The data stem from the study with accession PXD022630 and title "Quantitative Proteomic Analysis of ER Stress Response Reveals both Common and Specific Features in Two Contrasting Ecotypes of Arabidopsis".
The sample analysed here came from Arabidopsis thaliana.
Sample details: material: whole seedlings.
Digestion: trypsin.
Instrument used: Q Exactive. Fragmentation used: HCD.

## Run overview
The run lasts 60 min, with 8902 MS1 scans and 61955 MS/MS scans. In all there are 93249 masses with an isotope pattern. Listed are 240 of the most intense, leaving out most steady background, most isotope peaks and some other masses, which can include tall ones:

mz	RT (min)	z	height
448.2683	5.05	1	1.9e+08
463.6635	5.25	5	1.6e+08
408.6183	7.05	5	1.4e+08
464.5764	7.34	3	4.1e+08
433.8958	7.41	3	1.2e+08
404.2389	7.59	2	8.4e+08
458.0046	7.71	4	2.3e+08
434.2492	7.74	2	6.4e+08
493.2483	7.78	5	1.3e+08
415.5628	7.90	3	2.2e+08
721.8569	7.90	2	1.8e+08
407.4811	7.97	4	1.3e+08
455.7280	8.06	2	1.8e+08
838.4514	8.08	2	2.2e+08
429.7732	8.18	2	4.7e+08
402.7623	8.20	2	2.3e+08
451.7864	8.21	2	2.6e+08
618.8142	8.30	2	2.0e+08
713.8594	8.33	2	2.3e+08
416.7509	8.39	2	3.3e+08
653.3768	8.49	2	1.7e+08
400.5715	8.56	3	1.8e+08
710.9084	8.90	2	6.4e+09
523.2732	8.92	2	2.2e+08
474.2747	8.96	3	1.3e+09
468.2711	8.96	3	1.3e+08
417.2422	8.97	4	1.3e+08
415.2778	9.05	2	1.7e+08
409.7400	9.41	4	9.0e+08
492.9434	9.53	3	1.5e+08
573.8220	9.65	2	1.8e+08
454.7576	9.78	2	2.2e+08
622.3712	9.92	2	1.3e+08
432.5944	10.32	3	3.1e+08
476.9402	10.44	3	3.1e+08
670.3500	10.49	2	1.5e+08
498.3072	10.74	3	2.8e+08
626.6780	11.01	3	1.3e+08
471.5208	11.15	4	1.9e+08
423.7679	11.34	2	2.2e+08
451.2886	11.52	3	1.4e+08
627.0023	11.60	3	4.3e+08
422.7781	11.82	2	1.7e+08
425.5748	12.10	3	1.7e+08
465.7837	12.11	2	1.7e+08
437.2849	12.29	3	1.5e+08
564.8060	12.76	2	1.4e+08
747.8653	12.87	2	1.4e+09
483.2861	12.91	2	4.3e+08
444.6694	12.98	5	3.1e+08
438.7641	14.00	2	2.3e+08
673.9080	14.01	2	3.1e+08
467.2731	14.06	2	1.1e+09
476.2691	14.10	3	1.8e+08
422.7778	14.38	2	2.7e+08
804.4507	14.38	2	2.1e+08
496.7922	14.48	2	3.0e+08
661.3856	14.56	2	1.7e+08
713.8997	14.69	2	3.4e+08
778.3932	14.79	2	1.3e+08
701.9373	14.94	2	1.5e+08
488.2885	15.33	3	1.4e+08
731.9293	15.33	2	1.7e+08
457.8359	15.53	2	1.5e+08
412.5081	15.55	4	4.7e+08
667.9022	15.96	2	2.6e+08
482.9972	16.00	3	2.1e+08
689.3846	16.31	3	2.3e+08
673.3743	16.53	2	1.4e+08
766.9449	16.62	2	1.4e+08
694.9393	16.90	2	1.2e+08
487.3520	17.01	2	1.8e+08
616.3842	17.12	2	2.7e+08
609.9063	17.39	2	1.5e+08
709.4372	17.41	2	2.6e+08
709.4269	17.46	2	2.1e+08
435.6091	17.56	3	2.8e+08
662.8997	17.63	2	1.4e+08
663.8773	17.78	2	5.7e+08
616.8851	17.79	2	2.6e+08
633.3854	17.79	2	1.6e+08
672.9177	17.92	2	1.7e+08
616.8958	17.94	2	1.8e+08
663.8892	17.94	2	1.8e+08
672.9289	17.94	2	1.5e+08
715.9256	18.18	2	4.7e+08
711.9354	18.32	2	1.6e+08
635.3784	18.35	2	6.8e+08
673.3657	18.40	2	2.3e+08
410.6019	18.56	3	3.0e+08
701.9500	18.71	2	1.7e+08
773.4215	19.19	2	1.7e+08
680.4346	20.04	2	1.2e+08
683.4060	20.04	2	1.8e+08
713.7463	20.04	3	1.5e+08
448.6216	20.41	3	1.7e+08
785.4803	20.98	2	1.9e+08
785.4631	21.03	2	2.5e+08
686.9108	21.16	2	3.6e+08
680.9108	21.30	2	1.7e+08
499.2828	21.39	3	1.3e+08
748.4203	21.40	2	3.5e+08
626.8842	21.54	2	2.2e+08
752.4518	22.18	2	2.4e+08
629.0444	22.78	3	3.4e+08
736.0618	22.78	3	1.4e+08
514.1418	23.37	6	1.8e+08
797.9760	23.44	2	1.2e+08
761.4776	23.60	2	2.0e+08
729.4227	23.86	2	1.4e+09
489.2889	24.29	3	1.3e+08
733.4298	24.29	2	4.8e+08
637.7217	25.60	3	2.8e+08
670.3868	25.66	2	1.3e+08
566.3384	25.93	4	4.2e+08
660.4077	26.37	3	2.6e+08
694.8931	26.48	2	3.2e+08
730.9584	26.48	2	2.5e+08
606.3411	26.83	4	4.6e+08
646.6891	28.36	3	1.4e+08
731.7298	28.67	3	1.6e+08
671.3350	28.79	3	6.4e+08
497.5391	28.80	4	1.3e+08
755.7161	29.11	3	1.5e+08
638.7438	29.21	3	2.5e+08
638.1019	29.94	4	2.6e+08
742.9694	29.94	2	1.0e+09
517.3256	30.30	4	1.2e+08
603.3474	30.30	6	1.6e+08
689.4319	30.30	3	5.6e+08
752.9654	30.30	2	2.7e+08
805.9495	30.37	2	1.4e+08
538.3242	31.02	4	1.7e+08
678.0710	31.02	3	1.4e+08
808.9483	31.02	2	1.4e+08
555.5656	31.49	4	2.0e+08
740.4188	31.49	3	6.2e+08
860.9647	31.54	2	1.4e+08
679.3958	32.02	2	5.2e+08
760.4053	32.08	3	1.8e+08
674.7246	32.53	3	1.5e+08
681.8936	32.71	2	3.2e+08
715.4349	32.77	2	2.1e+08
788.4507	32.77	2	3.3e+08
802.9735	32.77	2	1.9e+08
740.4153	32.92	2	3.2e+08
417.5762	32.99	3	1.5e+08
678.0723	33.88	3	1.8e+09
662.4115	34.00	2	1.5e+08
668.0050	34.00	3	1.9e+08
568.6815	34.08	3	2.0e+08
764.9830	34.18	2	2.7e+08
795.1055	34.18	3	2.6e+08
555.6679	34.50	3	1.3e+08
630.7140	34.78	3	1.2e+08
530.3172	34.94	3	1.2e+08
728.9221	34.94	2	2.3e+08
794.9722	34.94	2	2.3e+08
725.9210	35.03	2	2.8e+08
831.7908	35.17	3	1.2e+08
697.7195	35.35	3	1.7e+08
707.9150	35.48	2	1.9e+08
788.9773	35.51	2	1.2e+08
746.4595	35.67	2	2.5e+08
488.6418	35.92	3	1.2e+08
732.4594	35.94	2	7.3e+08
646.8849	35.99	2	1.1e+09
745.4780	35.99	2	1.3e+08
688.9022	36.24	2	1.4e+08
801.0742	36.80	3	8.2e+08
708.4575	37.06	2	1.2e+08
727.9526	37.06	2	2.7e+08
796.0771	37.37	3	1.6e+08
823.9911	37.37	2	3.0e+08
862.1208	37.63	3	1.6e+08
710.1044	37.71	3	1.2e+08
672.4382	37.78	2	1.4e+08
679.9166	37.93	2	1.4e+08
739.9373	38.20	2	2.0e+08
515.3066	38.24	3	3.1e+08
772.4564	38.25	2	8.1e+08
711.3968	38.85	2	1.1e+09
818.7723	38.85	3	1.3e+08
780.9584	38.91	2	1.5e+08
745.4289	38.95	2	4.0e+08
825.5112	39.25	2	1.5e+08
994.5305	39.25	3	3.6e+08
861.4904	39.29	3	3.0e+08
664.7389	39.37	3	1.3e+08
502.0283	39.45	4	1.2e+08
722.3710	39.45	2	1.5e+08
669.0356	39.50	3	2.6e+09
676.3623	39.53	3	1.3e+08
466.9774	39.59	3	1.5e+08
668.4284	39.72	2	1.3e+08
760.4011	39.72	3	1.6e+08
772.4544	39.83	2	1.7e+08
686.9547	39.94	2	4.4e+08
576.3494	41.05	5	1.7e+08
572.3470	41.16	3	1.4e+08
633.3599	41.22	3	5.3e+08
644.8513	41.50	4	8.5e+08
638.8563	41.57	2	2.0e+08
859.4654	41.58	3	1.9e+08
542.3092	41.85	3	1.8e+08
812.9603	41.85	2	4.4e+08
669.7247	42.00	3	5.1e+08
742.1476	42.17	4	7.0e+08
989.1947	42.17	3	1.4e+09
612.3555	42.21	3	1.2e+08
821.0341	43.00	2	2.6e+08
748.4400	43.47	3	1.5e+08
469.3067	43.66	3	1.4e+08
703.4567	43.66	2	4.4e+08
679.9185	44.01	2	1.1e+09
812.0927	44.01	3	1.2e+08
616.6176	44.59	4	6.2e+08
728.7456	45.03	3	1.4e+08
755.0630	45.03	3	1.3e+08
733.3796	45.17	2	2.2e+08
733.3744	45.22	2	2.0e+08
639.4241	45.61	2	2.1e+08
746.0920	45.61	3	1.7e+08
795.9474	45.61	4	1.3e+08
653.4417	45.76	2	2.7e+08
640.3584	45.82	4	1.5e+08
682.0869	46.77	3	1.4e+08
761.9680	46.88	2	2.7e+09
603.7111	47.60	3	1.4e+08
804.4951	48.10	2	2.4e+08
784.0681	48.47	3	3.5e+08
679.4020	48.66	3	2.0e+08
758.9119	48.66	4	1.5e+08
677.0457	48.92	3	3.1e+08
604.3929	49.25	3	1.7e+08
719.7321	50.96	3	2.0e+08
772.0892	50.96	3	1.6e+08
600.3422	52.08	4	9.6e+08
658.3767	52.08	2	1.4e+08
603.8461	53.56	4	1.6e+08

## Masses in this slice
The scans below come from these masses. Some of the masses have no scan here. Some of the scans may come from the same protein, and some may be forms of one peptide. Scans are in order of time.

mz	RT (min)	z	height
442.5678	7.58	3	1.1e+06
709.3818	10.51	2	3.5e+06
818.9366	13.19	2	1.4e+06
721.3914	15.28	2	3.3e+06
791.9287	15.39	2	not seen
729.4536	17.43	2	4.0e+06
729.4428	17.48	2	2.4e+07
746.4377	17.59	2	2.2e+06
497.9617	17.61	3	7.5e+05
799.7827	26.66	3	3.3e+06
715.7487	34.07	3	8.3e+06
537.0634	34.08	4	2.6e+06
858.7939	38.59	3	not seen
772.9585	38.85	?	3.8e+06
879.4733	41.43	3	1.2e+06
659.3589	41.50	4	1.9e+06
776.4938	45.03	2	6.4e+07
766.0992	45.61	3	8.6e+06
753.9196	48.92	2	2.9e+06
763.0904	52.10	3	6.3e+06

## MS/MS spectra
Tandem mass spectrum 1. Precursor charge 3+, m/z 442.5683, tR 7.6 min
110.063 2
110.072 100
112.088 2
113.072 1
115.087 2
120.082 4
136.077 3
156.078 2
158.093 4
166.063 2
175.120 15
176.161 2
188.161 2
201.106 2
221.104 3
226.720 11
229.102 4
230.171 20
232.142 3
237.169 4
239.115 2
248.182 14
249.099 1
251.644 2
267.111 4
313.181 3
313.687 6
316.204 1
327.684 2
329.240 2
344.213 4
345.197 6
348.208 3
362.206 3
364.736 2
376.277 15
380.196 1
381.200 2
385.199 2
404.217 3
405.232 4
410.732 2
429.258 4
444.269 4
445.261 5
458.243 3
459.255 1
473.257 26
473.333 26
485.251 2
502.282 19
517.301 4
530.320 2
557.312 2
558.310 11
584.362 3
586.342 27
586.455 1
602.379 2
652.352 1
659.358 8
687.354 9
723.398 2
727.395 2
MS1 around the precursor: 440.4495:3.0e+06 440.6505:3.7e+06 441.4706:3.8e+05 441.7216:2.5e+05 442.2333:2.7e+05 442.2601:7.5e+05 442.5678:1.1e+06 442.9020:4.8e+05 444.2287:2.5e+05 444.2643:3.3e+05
Rank 1: [+229.1629]-DVNEHPMVR
ID confidence: 0.99
From: Deoxyhypusine hydroxylase (At3g58180, Q94JW0)
Fragment matches:
  110.072 H immonium
  112.088 R-NH3 immonium
  158.093 y1-NH3
  175.120 y1
  201.106 internal-PM-CO
  229.102 internal-PM
  230.171 cleaved tag
  239.115 internal-EH-CO
  249.099 internal-EH-H2O
  251.644 y4(2+)
  267.111 internal-EH
  345.197 b1
  405.232 y3
  444.269 b2
  485.251 y4-NH3
  502.282 y4
  530.320 a3
  558.310 b3
  659.358 a4
  687.354 b4

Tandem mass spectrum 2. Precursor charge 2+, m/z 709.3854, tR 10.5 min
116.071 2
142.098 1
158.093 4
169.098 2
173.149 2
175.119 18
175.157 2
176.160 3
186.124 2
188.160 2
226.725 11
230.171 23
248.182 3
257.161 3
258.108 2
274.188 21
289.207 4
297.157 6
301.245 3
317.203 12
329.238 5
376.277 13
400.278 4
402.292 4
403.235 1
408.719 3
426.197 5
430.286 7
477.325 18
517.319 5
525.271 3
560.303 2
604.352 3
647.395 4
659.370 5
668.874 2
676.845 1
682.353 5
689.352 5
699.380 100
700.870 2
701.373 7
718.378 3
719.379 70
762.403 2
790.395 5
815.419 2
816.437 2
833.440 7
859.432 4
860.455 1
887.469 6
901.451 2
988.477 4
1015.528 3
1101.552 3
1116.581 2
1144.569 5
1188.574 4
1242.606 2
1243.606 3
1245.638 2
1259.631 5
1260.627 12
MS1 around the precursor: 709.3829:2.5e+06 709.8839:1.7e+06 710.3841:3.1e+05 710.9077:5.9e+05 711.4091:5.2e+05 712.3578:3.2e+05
Rank 1: [+229.1629]-SLSSDPAQEVR
ID confidence: 0.99
From: Deoxyhypusine hydroxylase (At3g58180, Q94JW0)
Fragment matches:
  158.093 y1-NH3
  169.098 internal-PA
  175.119 y1
  230.171 cleaved tag
  257.161 y2-NH3
  258.108 internal-QE
  274.188 y2
  289.207 a1
  297.157 internal-PAQ
  317.203 b1
  402.292 a2
  403.235 y3
  426.197 internal-PAQE
  430.286 b2
  517.319 b3
  525.271 internal-PAQEV
  604.352 b4
  682.353 y6-NH3
  699.380 y6
  700.870 prec-NH3(2+)
  701.373 b5-H2O
  719.379 b5
  816.437 b6
  887.469 b7
  988.477 y9
  1015.528 b8
  1101.552 y10
  1116.581 a9
  1144.569 b9

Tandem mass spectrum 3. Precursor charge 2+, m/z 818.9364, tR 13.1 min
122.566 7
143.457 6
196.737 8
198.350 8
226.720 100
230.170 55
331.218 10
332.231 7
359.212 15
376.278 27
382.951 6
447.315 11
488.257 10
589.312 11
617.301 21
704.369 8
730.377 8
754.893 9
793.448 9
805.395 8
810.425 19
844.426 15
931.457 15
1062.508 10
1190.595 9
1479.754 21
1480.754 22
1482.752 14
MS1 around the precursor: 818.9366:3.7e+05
Rank 1: [+229.1629]-EEEINSMQAK[+229.1629]
ID confidence: 0.90
From: Protein WVD2-like 5 (WDL5, Q94C48)
Fragment matches:
  230.170 cleaved tag
  331.218 a1
  359.212 b1
  376.278 y1
  447.315 y2
  488.257 b2
  589.312 a3
  617.301 b3
  730.377 b4
  793.448 y5
  810.425 prec-NH3(2+)
  844.426 b5
  931.457 b6
  1062.508 b7

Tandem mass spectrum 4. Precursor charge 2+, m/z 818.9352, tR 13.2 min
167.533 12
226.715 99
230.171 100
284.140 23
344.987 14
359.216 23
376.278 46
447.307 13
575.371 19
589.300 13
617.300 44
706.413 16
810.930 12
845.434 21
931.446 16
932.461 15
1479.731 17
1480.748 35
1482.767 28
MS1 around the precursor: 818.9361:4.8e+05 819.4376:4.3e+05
Same precursor as scan 3 and at about the same time. Shared peaks include scan 3's b1, b3, b6, y1 and y2.
Rank 1: [+229.1629]-EEEINSMQAK[+229.1629]
ID confidence: 0.90
From: Protein WVD2-like 5 (WDL5, Q94C48)
Fragment matches:
  230.171 cleaved tag
  359.216 b1
  376.278 y1
  447.307 y2
  575.371 y3
  589.300 a3
  617.300 b3
  706.413 y4
  931.446 b6
  932.461 b6 M+1

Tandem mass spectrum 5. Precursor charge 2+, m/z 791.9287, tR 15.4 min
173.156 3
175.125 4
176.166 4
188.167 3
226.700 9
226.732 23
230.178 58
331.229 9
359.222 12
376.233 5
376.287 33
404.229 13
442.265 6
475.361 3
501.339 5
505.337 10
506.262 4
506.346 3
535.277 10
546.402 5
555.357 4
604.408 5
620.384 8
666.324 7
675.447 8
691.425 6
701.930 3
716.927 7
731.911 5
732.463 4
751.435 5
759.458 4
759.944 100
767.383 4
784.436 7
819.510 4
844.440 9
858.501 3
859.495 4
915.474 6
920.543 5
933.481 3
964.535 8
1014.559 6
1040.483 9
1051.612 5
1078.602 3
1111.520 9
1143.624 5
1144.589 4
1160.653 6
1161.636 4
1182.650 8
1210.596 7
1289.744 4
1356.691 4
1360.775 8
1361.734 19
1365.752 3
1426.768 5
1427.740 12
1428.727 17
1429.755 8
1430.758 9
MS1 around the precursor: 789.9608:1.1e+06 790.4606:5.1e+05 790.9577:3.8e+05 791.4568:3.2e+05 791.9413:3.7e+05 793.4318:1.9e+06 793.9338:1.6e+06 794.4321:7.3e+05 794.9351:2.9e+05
Rank 1: [+229.1629]-EM[+15.9949]IC[+57.0215]EAVEK[+229.1629]
ID confidence: 0.90
From: AT3G11930 protein (At3g11930, B9DG73)
Fragment matches:
  230.178 cleaved tag
  331.229 a1
  359.222 b1
  376.287 y1
  442.265 b2-CH4SO
  505.337 y2
  506.262 b2
  506.346 y2 M+1
  555.357 b3-CH4SO
  604.408 y3
  675.447 y4
  759.944 prec-CH4SO(2+)
  844.440 b5-CH4SO
  915.474 b6-CH4SO
  964.535 y6
  1014.559 b7-CH4SO
  1160.653 y8-CH4SO

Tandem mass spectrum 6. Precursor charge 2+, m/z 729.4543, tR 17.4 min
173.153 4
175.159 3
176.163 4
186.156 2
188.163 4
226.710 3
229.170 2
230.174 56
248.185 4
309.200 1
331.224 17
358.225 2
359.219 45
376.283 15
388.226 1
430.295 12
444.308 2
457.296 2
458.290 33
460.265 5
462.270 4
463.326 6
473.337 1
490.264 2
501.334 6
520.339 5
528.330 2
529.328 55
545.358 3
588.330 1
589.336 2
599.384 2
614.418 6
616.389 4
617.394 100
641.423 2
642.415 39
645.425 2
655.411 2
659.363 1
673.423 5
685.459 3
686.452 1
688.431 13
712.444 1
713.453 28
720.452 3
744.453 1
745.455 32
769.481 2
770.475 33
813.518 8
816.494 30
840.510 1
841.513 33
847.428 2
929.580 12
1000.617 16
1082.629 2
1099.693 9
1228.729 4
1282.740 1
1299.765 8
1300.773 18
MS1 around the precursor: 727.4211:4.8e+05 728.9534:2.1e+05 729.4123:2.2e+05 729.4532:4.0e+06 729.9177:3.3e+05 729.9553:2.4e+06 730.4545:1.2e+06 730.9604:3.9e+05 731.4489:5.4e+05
Rank 1: [+229.1629]-EVALAGAPGSK[+229.1629]
ID confidence: 0.99
From: At1g70770 (F15H11.2, Q9S791)
Fragment matches:
  230.174 cleaved tag
  331.224 a1
  359.219 b1
  376.283 y1
  430.295 a2
  458.290 b2
  501.334 a3
  520.339 y3
  529.328 b3
  599.384 y4-H2O
  614.418 a4
  617.394 y4
  642.415 b4
  685.459 a5
  686.452 a5 M+1
  688.431 y5
  713.453 b5
  720.452 prec-H2O(2+)
  745.455 y6
  770.475 b6
  813.518 a7
  816.494 y7
  841.513 b7
  929.580 y8
  1000.617 y9
  1082.629 b10
  1099.693 y10

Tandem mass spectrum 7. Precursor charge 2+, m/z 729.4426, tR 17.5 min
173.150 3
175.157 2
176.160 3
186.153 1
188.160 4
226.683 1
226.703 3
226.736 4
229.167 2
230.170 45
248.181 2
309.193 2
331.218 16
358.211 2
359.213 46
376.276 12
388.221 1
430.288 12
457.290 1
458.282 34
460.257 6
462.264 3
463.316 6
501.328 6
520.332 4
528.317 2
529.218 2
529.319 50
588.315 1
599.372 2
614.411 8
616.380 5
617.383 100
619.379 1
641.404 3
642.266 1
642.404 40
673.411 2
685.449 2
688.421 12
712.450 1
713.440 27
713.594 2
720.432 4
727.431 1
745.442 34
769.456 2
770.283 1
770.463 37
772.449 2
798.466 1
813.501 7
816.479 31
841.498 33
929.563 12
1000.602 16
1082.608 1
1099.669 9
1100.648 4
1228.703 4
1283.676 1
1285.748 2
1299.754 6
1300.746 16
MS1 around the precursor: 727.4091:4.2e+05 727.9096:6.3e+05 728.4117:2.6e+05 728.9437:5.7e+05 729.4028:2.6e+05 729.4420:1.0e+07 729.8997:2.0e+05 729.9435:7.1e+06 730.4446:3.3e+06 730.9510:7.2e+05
The same precursor as scan 6 and at about the same time. Shared peaks include scan 6's y3, y4, y5, y6, y7, y8, y9 and y10.
Rank 1: [+229.1629]-EVALAGAPGSK[+229.1629]
ID confidence: 0.90
From: At1g70770 (F15H11.2, Q9S791)
Fragment matches:
  230.170 cleaved tag
  331.218 a1
  359.213 b1
  376.276 y1
  430.288 a2
  458.282 b2
  501.328 a3
  520.332 y3
  529.319 b3
  599.372 y4-H2O
  614.411 a4
  617.383 y4
  642.404 b4
  685.449 a5
  688.421 y5
  713.440 b5
  720.432 prec-H2O(2+)
  727.431 y6-H2O
  745.442 y6
  770.463 b6
  798.466 y7-H2O
  813.501 a7
  816.479 y7
  841.498 b7
  929.563 y8
  1000.602 y9
  1082.608 b10
  1099.669 y10

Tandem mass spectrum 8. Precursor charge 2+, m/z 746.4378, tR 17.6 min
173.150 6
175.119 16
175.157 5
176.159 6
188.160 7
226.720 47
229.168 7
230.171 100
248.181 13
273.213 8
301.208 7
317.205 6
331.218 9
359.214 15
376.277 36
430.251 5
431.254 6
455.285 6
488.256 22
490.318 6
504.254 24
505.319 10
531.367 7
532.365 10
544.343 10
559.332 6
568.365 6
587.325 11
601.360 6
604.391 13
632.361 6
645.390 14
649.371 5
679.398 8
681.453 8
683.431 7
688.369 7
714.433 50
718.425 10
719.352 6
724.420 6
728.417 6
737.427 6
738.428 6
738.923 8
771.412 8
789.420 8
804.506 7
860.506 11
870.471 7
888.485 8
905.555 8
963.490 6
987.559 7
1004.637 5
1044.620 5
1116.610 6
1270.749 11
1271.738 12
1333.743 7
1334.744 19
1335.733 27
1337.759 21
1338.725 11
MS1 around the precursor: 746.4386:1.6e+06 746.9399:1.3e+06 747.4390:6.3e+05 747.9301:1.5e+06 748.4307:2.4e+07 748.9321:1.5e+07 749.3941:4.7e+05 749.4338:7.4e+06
Rank 1: [+229.1629]-EEVTTVVEK[+229.1629]
ID confidence: 0.90
From: hypothetical protein (AT9943_LOCUS2574, A0A7G2DWY6)
Fragment matches:
  230.171 cleaved tag
  331.218 a1
  359.214 b1
  376.277 y1
  488.256 b2
  505.319 y2
  559.332 a3
  587.325 b3
  604.391 y3
  688.369 b4
  737.427 prec-H2O(2+)
  771.412 b5-H2O
  789.420 b5
  804.506 y5
  860.506 a6
  870.471 b6-H2O
  888.485 b6
  905.555 y6
  987.559 b7
  1116.610 b8

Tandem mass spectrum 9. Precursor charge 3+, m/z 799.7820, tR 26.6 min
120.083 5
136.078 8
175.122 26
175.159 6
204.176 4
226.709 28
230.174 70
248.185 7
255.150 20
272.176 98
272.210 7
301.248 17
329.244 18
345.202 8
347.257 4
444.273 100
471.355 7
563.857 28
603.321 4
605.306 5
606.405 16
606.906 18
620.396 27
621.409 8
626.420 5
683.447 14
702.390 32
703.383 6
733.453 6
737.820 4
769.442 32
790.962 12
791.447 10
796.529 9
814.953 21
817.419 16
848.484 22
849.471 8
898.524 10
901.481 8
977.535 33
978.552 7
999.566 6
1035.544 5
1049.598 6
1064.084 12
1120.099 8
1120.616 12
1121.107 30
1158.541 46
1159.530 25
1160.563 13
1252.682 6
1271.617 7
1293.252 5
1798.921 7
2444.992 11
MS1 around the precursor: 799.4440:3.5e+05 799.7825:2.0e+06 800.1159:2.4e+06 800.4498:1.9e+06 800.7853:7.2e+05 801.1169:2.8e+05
Rank 1: [+229.1629]-VDPIDK[+229.1629]IPEDDVTTEPR
ID confidence: 0.99
From: cDNA-5-encoded protein (Q38810)
Fragment matches:
  175.122 y1
  230.174 cleaved tag
  255.150 y2-NH3
  272.176 y2
  301.248 a1
  329.244 b1
  444.273 b2
  471.355 internal-K[+229.1629]I
  563.857 b6(2+)
  603.321 y5
  620.396 b7(2+)
  683.447 internal-PIDK[+229.1629]
  702.390 y6
  703.383 y6 M+1
  733.453 b9(2+)
  769.442 b5
  790.962 b10(2+)
  796.529 internal-PIDK[+229.1629]I
  814.953 y12(2+)
  817.419 y7
  848.484 b11(2+)
  977.535 y15(2+)
  1158.541 y10
  1159.530 y10 M+1

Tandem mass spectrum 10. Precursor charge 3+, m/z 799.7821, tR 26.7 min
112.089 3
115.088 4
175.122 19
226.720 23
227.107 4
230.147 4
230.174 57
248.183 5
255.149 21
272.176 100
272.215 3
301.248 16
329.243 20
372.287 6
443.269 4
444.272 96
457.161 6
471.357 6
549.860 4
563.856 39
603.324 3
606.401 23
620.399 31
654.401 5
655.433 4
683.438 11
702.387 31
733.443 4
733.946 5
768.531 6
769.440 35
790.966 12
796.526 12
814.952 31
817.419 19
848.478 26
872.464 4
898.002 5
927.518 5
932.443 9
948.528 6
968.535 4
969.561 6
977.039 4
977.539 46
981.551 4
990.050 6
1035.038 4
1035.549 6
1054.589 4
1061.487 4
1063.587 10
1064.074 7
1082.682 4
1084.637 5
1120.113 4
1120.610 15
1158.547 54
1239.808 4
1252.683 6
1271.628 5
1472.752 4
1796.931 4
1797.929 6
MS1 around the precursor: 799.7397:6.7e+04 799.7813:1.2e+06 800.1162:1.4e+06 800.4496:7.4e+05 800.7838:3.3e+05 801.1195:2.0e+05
Same precursor as scan 9 and at about the same time. The peaks in common include scan 9's y1, y2, y5, y6, y7, y10, y12(2+) and y15(2+).
Rank 1: [+229.1629]-VDPIDK[+229.1629]IPEDDVTTEPR
ID confidence: 0.99
From: cDNA-5-encoded protein (Q38810)
Fragment matches:
  112.089 R-NH3 immonium
  175.122 y1
  227.107 internal-PE
  230.174 cleaved tag
  255.149 y2-NH3
  272.176 y2
  301.248 a1
  329.243 b1
  444.272 b2
  457.161 internal-PEDD
  471.357 internal-K[+229.1629]I
  563.856 b6(2+)
  603.324 y5
  620.399 b7(2+)
  683.438 internal-PIDK[+229.1629]
  702.387 y6
  733.443 b9(2+)
  733.946 b9(2+) M+1
  769.440 b5
  790.966 b10(2+)
  796.526 internal-PIDK[+229.1629]I
  814.952 y12(2+)
  817.419 y7
  848.478 b11(2+)
  872.464 y13(2+)
  898.002 b12(2+)
  932.443 y8
  948.528 b13(2+)
  968.535 y15-H2O(2+)
  977.539 y15(2+)
  990.050 b14-H2O(2+)
  1035.038 y16(2+)
  1035.549 y16(2+) M+1
  1054.589 b15-H2O(2+)
  1061.487 y9
  1063.587 b15(2+)
  1064.074 b15(2+) M+1
  1158.547 y10
  1239.808 b7
  1271.628 y11

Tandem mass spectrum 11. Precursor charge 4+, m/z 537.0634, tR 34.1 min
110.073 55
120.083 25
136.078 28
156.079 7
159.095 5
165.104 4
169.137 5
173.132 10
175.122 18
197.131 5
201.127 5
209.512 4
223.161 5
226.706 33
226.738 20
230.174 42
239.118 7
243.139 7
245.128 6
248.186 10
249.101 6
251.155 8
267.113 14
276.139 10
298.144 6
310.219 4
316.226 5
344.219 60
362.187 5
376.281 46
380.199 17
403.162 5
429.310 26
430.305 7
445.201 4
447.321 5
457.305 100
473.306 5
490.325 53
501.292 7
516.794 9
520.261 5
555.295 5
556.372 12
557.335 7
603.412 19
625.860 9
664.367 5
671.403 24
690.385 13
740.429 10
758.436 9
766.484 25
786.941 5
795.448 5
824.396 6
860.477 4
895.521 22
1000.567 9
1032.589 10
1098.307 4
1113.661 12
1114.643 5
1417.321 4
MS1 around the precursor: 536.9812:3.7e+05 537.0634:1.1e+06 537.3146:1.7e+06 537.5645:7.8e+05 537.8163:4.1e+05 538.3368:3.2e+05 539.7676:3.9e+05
Rank 1: [+229.1629]-NLVDSLELHEYINK[+229.1629]
ID confidence: 0.99
From: At1g70770 (F15H11.2, Q9S791)
Fragment matches:
  110.073 H immonium
  136.078 Y immonium
  173.132 internal-SL-CO
  201.127 internal-SL
  223.161 internal-LH-CO
  230.174 cleaved tag
  239.118 internal-HE-CO
  243.139 internal-LE
  249.101 internal-HE-H2O
  251.155 internal-LH
  267.113 internal-HE
  316.226 a1
  344.219 b1
  362.187 internal-ELH-H2O
  376.281 y1
  380.199 internal-ELH
  429.310 a2
  445.201 internal-DSLE
  457.305 b2
  473.306 y2-NH3
  490.325 y2
  516.794 y6(2+)
  556.372 b3
  603.412 y3
  625.860 b9(2+)
  671.403 b4
  690.385 b10(2+)
  740.429 b5-H2O
  758.436 b5
  766.484 y4
  895.521 y5
  1000.567 b7
  1032.589 y6
  1113.661 b8

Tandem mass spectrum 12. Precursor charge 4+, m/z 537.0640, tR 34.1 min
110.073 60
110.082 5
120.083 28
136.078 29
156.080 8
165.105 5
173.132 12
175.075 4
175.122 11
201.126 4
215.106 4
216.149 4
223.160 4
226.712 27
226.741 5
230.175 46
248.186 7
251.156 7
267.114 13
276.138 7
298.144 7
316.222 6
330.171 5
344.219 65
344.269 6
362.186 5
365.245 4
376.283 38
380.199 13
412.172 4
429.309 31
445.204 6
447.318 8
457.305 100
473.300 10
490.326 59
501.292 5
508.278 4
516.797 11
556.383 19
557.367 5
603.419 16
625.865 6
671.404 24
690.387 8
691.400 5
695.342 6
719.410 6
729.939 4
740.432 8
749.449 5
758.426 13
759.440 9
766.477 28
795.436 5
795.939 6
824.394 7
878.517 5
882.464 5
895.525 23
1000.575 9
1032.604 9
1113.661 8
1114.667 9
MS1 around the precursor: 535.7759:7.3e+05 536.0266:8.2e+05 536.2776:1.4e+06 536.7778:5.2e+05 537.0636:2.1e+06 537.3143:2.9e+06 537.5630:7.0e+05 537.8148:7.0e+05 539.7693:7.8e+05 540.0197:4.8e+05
Same precursor as scan 11 and at about the same time. The peaks in common include scan 11's b10(2+), y1, y2, y3, y4, y5, y6 and y6(2+).
Rank 1: [+229.1629]-NLVDSLELHEYINK[+229.1629]
ID confidence: 0.99
From: At1g70770 (F15H11.2, Q9S791)
Fragment matches:
  110.073 H immonium
  136.078 Y immonium
  173.132 internal-SL-CO
  201.126 internal-SL
  215.106 internal-VD
  223.160 internal-LH-CO
  230.175 cleaved tag
  251.156 internal-LH
  267.114 internal-HE
  316.222 a1
  330.171 internal-SLE
  344.219 b1
  362.186 internal-ELH-H2O
  376.283 y1
  380.199 internal-ELH
  429.309 a2
  445.204 internal-DSLE
  457.305 b2
  473.300 y2-NH3
  490.326 y2
  508.278 y6-NH3(2+)
  516.797 y6(2+)
  556.383 b3
  603.419 y3
  625.865 b9(2+)
  671.404 b4
  690.387 b10(2+)
  740.432 b5-H2O
  749.449 y4-NH3
  758.426 b5
  759.440 b5 M+1
  766.477 y4
  795.436 y11(2+)
  795.939 y11(2+) M+1
  878.517 y5-NH3
  895.525 y5
  1000.575 b7
  1032.604 y6
  1113.661 b8
  1114.667 b8 M+1

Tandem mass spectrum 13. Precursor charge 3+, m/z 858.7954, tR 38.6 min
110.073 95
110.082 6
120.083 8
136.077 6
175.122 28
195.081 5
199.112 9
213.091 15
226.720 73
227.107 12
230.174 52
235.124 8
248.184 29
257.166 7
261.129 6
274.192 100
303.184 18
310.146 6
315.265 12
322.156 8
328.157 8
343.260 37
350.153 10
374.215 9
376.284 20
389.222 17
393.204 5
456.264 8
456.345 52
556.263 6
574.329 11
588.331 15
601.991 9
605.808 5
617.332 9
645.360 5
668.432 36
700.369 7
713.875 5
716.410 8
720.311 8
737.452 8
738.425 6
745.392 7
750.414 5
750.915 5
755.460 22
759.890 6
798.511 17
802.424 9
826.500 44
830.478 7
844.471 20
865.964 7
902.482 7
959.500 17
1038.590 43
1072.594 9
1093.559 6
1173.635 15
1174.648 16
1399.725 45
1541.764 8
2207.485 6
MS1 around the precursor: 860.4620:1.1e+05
Rank 1: [+229.1629]-LLPDSAPDHPETLDQVLDDVR
ID confidence: 0.99
From: Phenylacetaldehyde synthase (ELI5, Q8RY79)
Fragment matches:
  110.073 H immonium
  175.122 y1
  199.112 internal-PE-CO
  213.091 internal-PD
  227.107 internal-PE
  230.174 cleaved tag
  235.124 internal-HP
  257.166 y2-NH3
  274.192 y2
  310.146 internal-PET-H2O
  315.265 a1
  328.157 internal-PET
  343.260 b1
  350.153 internal-PDH
  389.222 y3
  456.345 b2
  588.331 b9(2+)
  617.332 y5
  668.432 b4
  700.369 y12(2+)
  716.410 y6
  737.452 b5-H2O
  755.460 b5
  759.890 y13-H2O(2+)
  798.511 a6
  826.500 b6
  844.471 y7
  865.964 b14(2+)
  959.500 y8
  1038.590 b8
  1072.594 y9
  1093.559 b18(2+)
  1173.635 y10
  1174.648 y10 M+1
  1399.725 y12

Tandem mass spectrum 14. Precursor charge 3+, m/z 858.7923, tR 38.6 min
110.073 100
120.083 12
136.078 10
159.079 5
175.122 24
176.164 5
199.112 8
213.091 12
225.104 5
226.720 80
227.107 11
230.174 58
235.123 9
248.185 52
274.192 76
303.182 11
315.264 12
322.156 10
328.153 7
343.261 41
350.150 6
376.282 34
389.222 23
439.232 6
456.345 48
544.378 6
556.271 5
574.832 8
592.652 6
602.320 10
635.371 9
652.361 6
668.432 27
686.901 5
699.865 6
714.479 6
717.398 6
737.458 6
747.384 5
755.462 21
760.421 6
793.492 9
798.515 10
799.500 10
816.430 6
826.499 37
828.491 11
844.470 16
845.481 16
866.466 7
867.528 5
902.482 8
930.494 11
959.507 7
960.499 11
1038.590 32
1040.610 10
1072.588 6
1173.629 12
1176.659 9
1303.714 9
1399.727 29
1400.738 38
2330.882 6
The same precursor as scan 13 and at about the same time. The peaks in common include scan 13's y1, y2, y3, y7, y8, y9, y10 and y12.
Rank 1: [+229.1629]-LLPDSAPDHPETLDQVLDDVR
ID confidence: 0.99
From: Phenylacetaldehyde synthase (ELI5, Q8RY79)
Fragment matches:
  110.073 H immonium
  159.079 internal-SA
  175.122 y1
  199.112 internal-PE-CO
  213.091 internal-PD
  227.107 internal-PE
  230.174 cleaved tag
  235.123 internal-HP
  274.192 y2
  315.264 a1
  328.153 internal-PET
  343.261 b1
  350.150 internal-PDH
  389.222 y3
  456.345 b2
  556.271 internal-PETLD
  668.432 b4
  737.458 b5-H2O
  755.462 b5
  798.515 a6
  826.499 b6
  844.470 y7
  845.481 y7 M+1
  959.507 y8
  1038.590 b8
  1072.588 y9
  1173.629 y10
  1399.727 y12
  1400.738 y12 M+1

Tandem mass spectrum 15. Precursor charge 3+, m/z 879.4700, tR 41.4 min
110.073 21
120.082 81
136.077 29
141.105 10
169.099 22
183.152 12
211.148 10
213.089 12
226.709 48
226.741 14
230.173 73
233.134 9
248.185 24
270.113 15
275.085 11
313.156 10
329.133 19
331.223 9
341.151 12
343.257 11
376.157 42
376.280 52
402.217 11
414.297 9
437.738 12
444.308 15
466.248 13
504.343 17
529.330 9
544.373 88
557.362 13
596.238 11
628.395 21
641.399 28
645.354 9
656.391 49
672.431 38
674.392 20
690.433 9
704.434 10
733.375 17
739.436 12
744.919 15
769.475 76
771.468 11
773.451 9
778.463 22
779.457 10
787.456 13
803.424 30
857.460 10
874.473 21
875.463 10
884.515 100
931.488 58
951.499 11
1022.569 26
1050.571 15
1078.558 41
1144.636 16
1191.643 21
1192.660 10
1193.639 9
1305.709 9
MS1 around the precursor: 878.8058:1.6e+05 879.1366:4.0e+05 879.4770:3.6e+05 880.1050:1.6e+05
Rank 1: [+229.1629]-LAMEEAGFLNC[+57.0215]VSVPDGAPAK[+229.1629] with an M+2 precursor
ID confidence: 0.75
Other contenders: [+229.1629]-LAMEEAGFLN[+0.9840]C[+57.0215]VSVPDGAPAK[+229.1629] with an M+1 precursor (prob. 0.20)
Either deamidation, or the instrument picked a heavier isotope.
From: hypothetical protein (AT9943_LOCUS2574, A0A7G2DWY6)
Fragment matches for the first candidate:
  120.082 F immonium
  230.173 cleaved tag
  270.113 internal-PDG
  341.151 internal-PDGA
  343.257 b1
  376.280 y1
  414.297 b2
  544.373 y3
  672.431 y5
  674.392 b4
  787.456 y6
  803.424 b5
  874.473 b6
  875.463 b6 M+1
  884.515 y7
  931.488 b7
  1050.571 a8
  1078.558 b8
  1191.643 b9
  1192.660 b9 M+1

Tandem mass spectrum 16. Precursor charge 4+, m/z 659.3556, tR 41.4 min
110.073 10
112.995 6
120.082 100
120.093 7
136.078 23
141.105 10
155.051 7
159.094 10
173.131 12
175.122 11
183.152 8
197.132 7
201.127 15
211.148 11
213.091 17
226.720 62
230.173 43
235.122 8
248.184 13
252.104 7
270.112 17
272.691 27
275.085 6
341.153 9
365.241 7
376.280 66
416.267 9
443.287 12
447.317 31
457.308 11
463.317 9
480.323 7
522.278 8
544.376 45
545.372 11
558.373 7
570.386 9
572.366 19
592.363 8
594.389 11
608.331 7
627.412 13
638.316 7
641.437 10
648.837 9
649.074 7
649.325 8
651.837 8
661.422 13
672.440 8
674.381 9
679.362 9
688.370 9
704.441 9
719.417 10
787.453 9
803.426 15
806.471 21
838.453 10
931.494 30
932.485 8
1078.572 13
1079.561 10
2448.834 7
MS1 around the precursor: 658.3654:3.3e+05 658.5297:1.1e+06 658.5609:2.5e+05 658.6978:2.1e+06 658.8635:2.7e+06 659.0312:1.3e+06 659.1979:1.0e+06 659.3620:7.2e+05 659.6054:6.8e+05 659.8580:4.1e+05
Rank 1: [+229.1629]-LAMEEAGFLNC[+57.0215]VSVPDGAPAK[+229.1629]
ID confidence: 0.90
From: hypothetical protein (AT9943_LOCUS2574, A0A7G2DWY6)
Fragment matches:
  120.082 F immonium
  230.173 cleaved tag
  270.112 internal-PDG
  272.691 y3(2+)
  341.153 internal-PDGA
  376.280 y1
  447.317 y2
  544.376 y3
  545.372 y3 M+1
  672.440 y5
  674.381 b4
  787.453 y6
  803.426 b5
  931.494 b7
  932.485 b7 M+1
  1078.572 b8
  1079.561 b8 M+1

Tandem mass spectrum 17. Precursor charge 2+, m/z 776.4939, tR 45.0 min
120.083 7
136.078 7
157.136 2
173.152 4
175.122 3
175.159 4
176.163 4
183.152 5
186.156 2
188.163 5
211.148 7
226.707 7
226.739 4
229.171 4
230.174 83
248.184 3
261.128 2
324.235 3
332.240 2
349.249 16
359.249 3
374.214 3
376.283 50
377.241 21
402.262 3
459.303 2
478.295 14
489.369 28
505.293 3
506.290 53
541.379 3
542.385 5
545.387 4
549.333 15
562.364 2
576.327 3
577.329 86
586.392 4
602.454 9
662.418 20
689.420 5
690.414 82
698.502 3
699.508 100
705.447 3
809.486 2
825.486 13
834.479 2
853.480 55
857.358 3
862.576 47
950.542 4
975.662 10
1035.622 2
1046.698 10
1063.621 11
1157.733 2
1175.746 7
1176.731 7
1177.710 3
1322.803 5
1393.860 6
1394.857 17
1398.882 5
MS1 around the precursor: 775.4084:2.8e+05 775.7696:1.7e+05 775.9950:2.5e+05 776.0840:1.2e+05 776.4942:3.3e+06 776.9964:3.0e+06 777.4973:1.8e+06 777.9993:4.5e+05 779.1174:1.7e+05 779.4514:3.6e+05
Rank 1: [+229.1629]-FEAIYPLLK[+229.1629]
ID confidence: 0.99
From: At1g70770 (F15H11.2, Q9S791)
Fragment matches:
  120.083 F immonium
  136.078 Y immonium
  183.152 internal-PL-CO
  211.148 internal-PL
  230.174 cleaved tag
  261.128 internal-YP
  324.235 internal-PLL
  349.249 a1
  374.214 internal-IYP
  376.283 y1
  478.295 a2
  489.369 y2
  506.290 b2
  549.333 a3
  577.329 b3
  602.454 y3
  662.418 a4
  690.414 b4
  699.508 y4
  825.486 a5
  853.480 b5
  862.576 y5
  950.542 b6
  975.662 y6
  1035.622 a7
  1046.698 y7
  1063.621 b7
  1157.733 y8-H2O
  1175.746 y8
  1176.731 y8 M+1

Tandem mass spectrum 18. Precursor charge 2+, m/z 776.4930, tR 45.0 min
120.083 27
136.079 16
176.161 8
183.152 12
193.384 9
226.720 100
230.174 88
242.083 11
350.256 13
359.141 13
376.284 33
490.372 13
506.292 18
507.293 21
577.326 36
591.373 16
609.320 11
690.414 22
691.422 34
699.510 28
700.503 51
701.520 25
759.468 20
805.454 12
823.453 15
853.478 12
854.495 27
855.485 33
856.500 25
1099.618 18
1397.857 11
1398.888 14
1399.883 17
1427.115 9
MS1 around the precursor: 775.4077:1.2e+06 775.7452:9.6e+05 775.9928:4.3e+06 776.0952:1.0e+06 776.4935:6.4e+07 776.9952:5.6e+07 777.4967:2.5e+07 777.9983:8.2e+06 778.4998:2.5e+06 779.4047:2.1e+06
The same precursor as scan 17 and at about the same time. Recurring here: scan 17's b2, b3, b4, b5, y1 and y4.
Rank 1: [+229.1629]-FEAIYPLLK[+229.1629]
ID confidence: 0.99
From: At1g70770 (F15H11.2, Q9S791)
Fragment matches:
  120.083 F immonium
  136.079 Y immonium
  230.174 cleaved tag
  350.256 y4(2+)
  376.284 y1
  506.292 b2
  577.326 b3
  690.414 b4
  699.510 y4
  853.478 b5

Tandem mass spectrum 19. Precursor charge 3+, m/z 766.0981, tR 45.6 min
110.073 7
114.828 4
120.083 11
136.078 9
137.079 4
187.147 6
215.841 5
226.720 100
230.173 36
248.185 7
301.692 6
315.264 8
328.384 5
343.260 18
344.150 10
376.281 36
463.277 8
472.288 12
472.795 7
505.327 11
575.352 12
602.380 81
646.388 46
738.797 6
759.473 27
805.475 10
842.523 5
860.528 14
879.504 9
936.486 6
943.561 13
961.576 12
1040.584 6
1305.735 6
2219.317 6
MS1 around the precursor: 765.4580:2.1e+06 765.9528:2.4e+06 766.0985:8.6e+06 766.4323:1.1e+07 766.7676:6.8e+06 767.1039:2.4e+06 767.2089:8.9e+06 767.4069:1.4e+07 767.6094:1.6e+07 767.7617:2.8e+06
Rank 1: [+229.1629]-LMTAITTIDDLNYPEK[+229.1629]
ID confidence: 0.99
From: F14J16.8 (Q9LG29)
Fragment matches:
  136.078 Y immonium
  230.173 cleaved tag
  301.692 y3(2+)
  315.264 a1
  343.260 b1
  344.150 internal-IDD
  376.281 y1
  505.327 y2
  575.352 b3
  602.380 y3
  646.388 b4
  759.473 b5
  842.523 b6-H2O
  860.528 b6
  879.504 y5
  943.561 b7-H2O
  961.576 b7

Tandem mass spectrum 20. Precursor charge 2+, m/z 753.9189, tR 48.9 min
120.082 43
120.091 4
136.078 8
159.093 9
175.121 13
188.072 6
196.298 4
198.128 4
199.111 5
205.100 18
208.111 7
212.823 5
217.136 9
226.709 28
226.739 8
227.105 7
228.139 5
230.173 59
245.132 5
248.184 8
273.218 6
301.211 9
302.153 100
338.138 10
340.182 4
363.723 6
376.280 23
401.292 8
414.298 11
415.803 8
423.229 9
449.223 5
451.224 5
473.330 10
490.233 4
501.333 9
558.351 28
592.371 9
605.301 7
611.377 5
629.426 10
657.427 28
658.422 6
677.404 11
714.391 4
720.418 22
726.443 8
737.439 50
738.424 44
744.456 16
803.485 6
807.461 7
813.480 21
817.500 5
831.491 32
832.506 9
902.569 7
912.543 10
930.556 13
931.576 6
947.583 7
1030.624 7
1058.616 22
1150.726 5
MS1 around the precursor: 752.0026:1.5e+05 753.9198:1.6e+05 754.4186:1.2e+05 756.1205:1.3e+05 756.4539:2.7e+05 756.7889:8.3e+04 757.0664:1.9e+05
Rank 1: [+229.1629]-ALSGVSSVQFPW
ID confidence: 0.99
From: At1g70770 (F15H11.2, Q9S791)
Fragment matches:
  120.082 F immonium
  159.093 W immonium
  205.100 y1
  217.136 internal-FP-CO
  228.139 internal-VQ
  230.173 cleaved tag
  245.132 internal-FP
  273.218 a1
  301.211 b1
  302.153 y2
  414.298 b2
  449.223 y3
  473.330 a3
  501.333 b3
  558.351 b4
  629.426 a5
  657.427 b5
  658.422 b5 M+1
  726.443 b6-H2O
  744.456 b6
  803.485 a7
  813.480 b7-H2O
  831.491 b7
  832.506 b7 M+1
  902.569 a8
  912.543 b8-H2O
  930.556 b8
  1030.624 a9
  1058.616 b9

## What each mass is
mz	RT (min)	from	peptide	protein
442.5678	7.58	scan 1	[+229.1629]-DVNEHPMVR	At3g58180
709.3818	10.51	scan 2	[+229.1629]-SLSSDPAQEVR	At3g58180
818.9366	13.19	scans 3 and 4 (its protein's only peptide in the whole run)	[+229.1629]-EEEINSMQAK[+229.1629]	WDL5 (rests on one peptide)
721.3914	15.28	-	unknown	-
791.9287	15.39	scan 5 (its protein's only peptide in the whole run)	[+229.1629]-EM[+15.9949]IC[+57.0215]EAVEK[+229.1629]	AT3G11930 protein (B9DG73) (rests on one peptide)
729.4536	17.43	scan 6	[+229.1629]-EVALAGAPGSK[+229.1629]	F15H11.2
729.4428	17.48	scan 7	[+229.1629]-EVALAGAPGSK[+229.1629]	F15H11.2
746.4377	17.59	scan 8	[+229.1629]-EEVTTVVEK[+229.1629]	hypothetical protein (A0A7G2DWY6)
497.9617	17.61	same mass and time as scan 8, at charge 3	[+229.1629]-EEVTTVVEK[+229.1629]	hypothetical protein (A0A7G2DWY6)
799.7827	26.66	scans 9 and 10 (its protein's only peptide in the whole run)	[+229.1629]-VDPIDK[+229.1629]IPEDDVTTEPR	cDNA-5-encoded protein (Q38810) (rests on one peptide)
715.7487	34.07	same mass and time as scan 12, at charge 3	[+229.1629]-NLVDSLELHEYINK[+229.1629]	F15H11.2
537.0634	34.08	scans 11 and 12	[+229.1629]-NLVDSLELHEYINK[+229.1629]	F15H11.2
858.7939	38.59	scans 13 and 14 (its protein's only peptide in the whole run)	[+229.1629]-LLPDSAPDHPETLDQVLDDVR	ELI5 (rests on one peptide)
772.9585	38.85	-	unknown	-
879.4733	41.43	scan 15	[+229.1629]-LAMEEAGFLNC[+57.0215]VSVPDGAPAK[+229.1629] with an M+2 precursor (uncertain)	hypothetical protein (A0A7G2DWY6)
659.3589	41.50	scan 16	[+229.1629]-LAMEEAGFLNC[+57.0215]VSVPDGAPAK[+229.1629]	hypothetical protein (A0A7G2DWY6)
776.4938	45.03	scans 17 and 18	[+229.1629]-FEAIYPLLK[+229.1629]	F15H11.2
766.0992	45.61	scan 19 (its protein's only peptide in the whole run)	[+229.1629]-LMTAITTIDDLNYPEK[+229.1629]	F14J16.8 (Q9LG29) (rests on one peptide)
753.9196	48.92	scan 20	[+229.1629]-ALSGVSSVQFPW	F15H11.2
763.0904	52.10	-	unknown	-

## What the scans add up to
- Scans 1 and 2: 2 peptides of Deoxyhypusine hydroxylase (At3g58180, Q94JW0). These scans cover residues 117-127 and 245-253 of its 314 residues.
- Scans 6, 7, 11, 12, 17, 18 and 20: 4 peptides of At1g70770 (F15H11.2, Q9S791). These scans cover residues 180-191, 403-422 and 586-599 of its 610 residues.
- Scans 8, 15 and 16: 2 peptides of hypothetical protein (AT9943_LOCUS2574, A0A7G2DWY6). These scans cover residues 274-294 and 897-905 of its 1280 residues.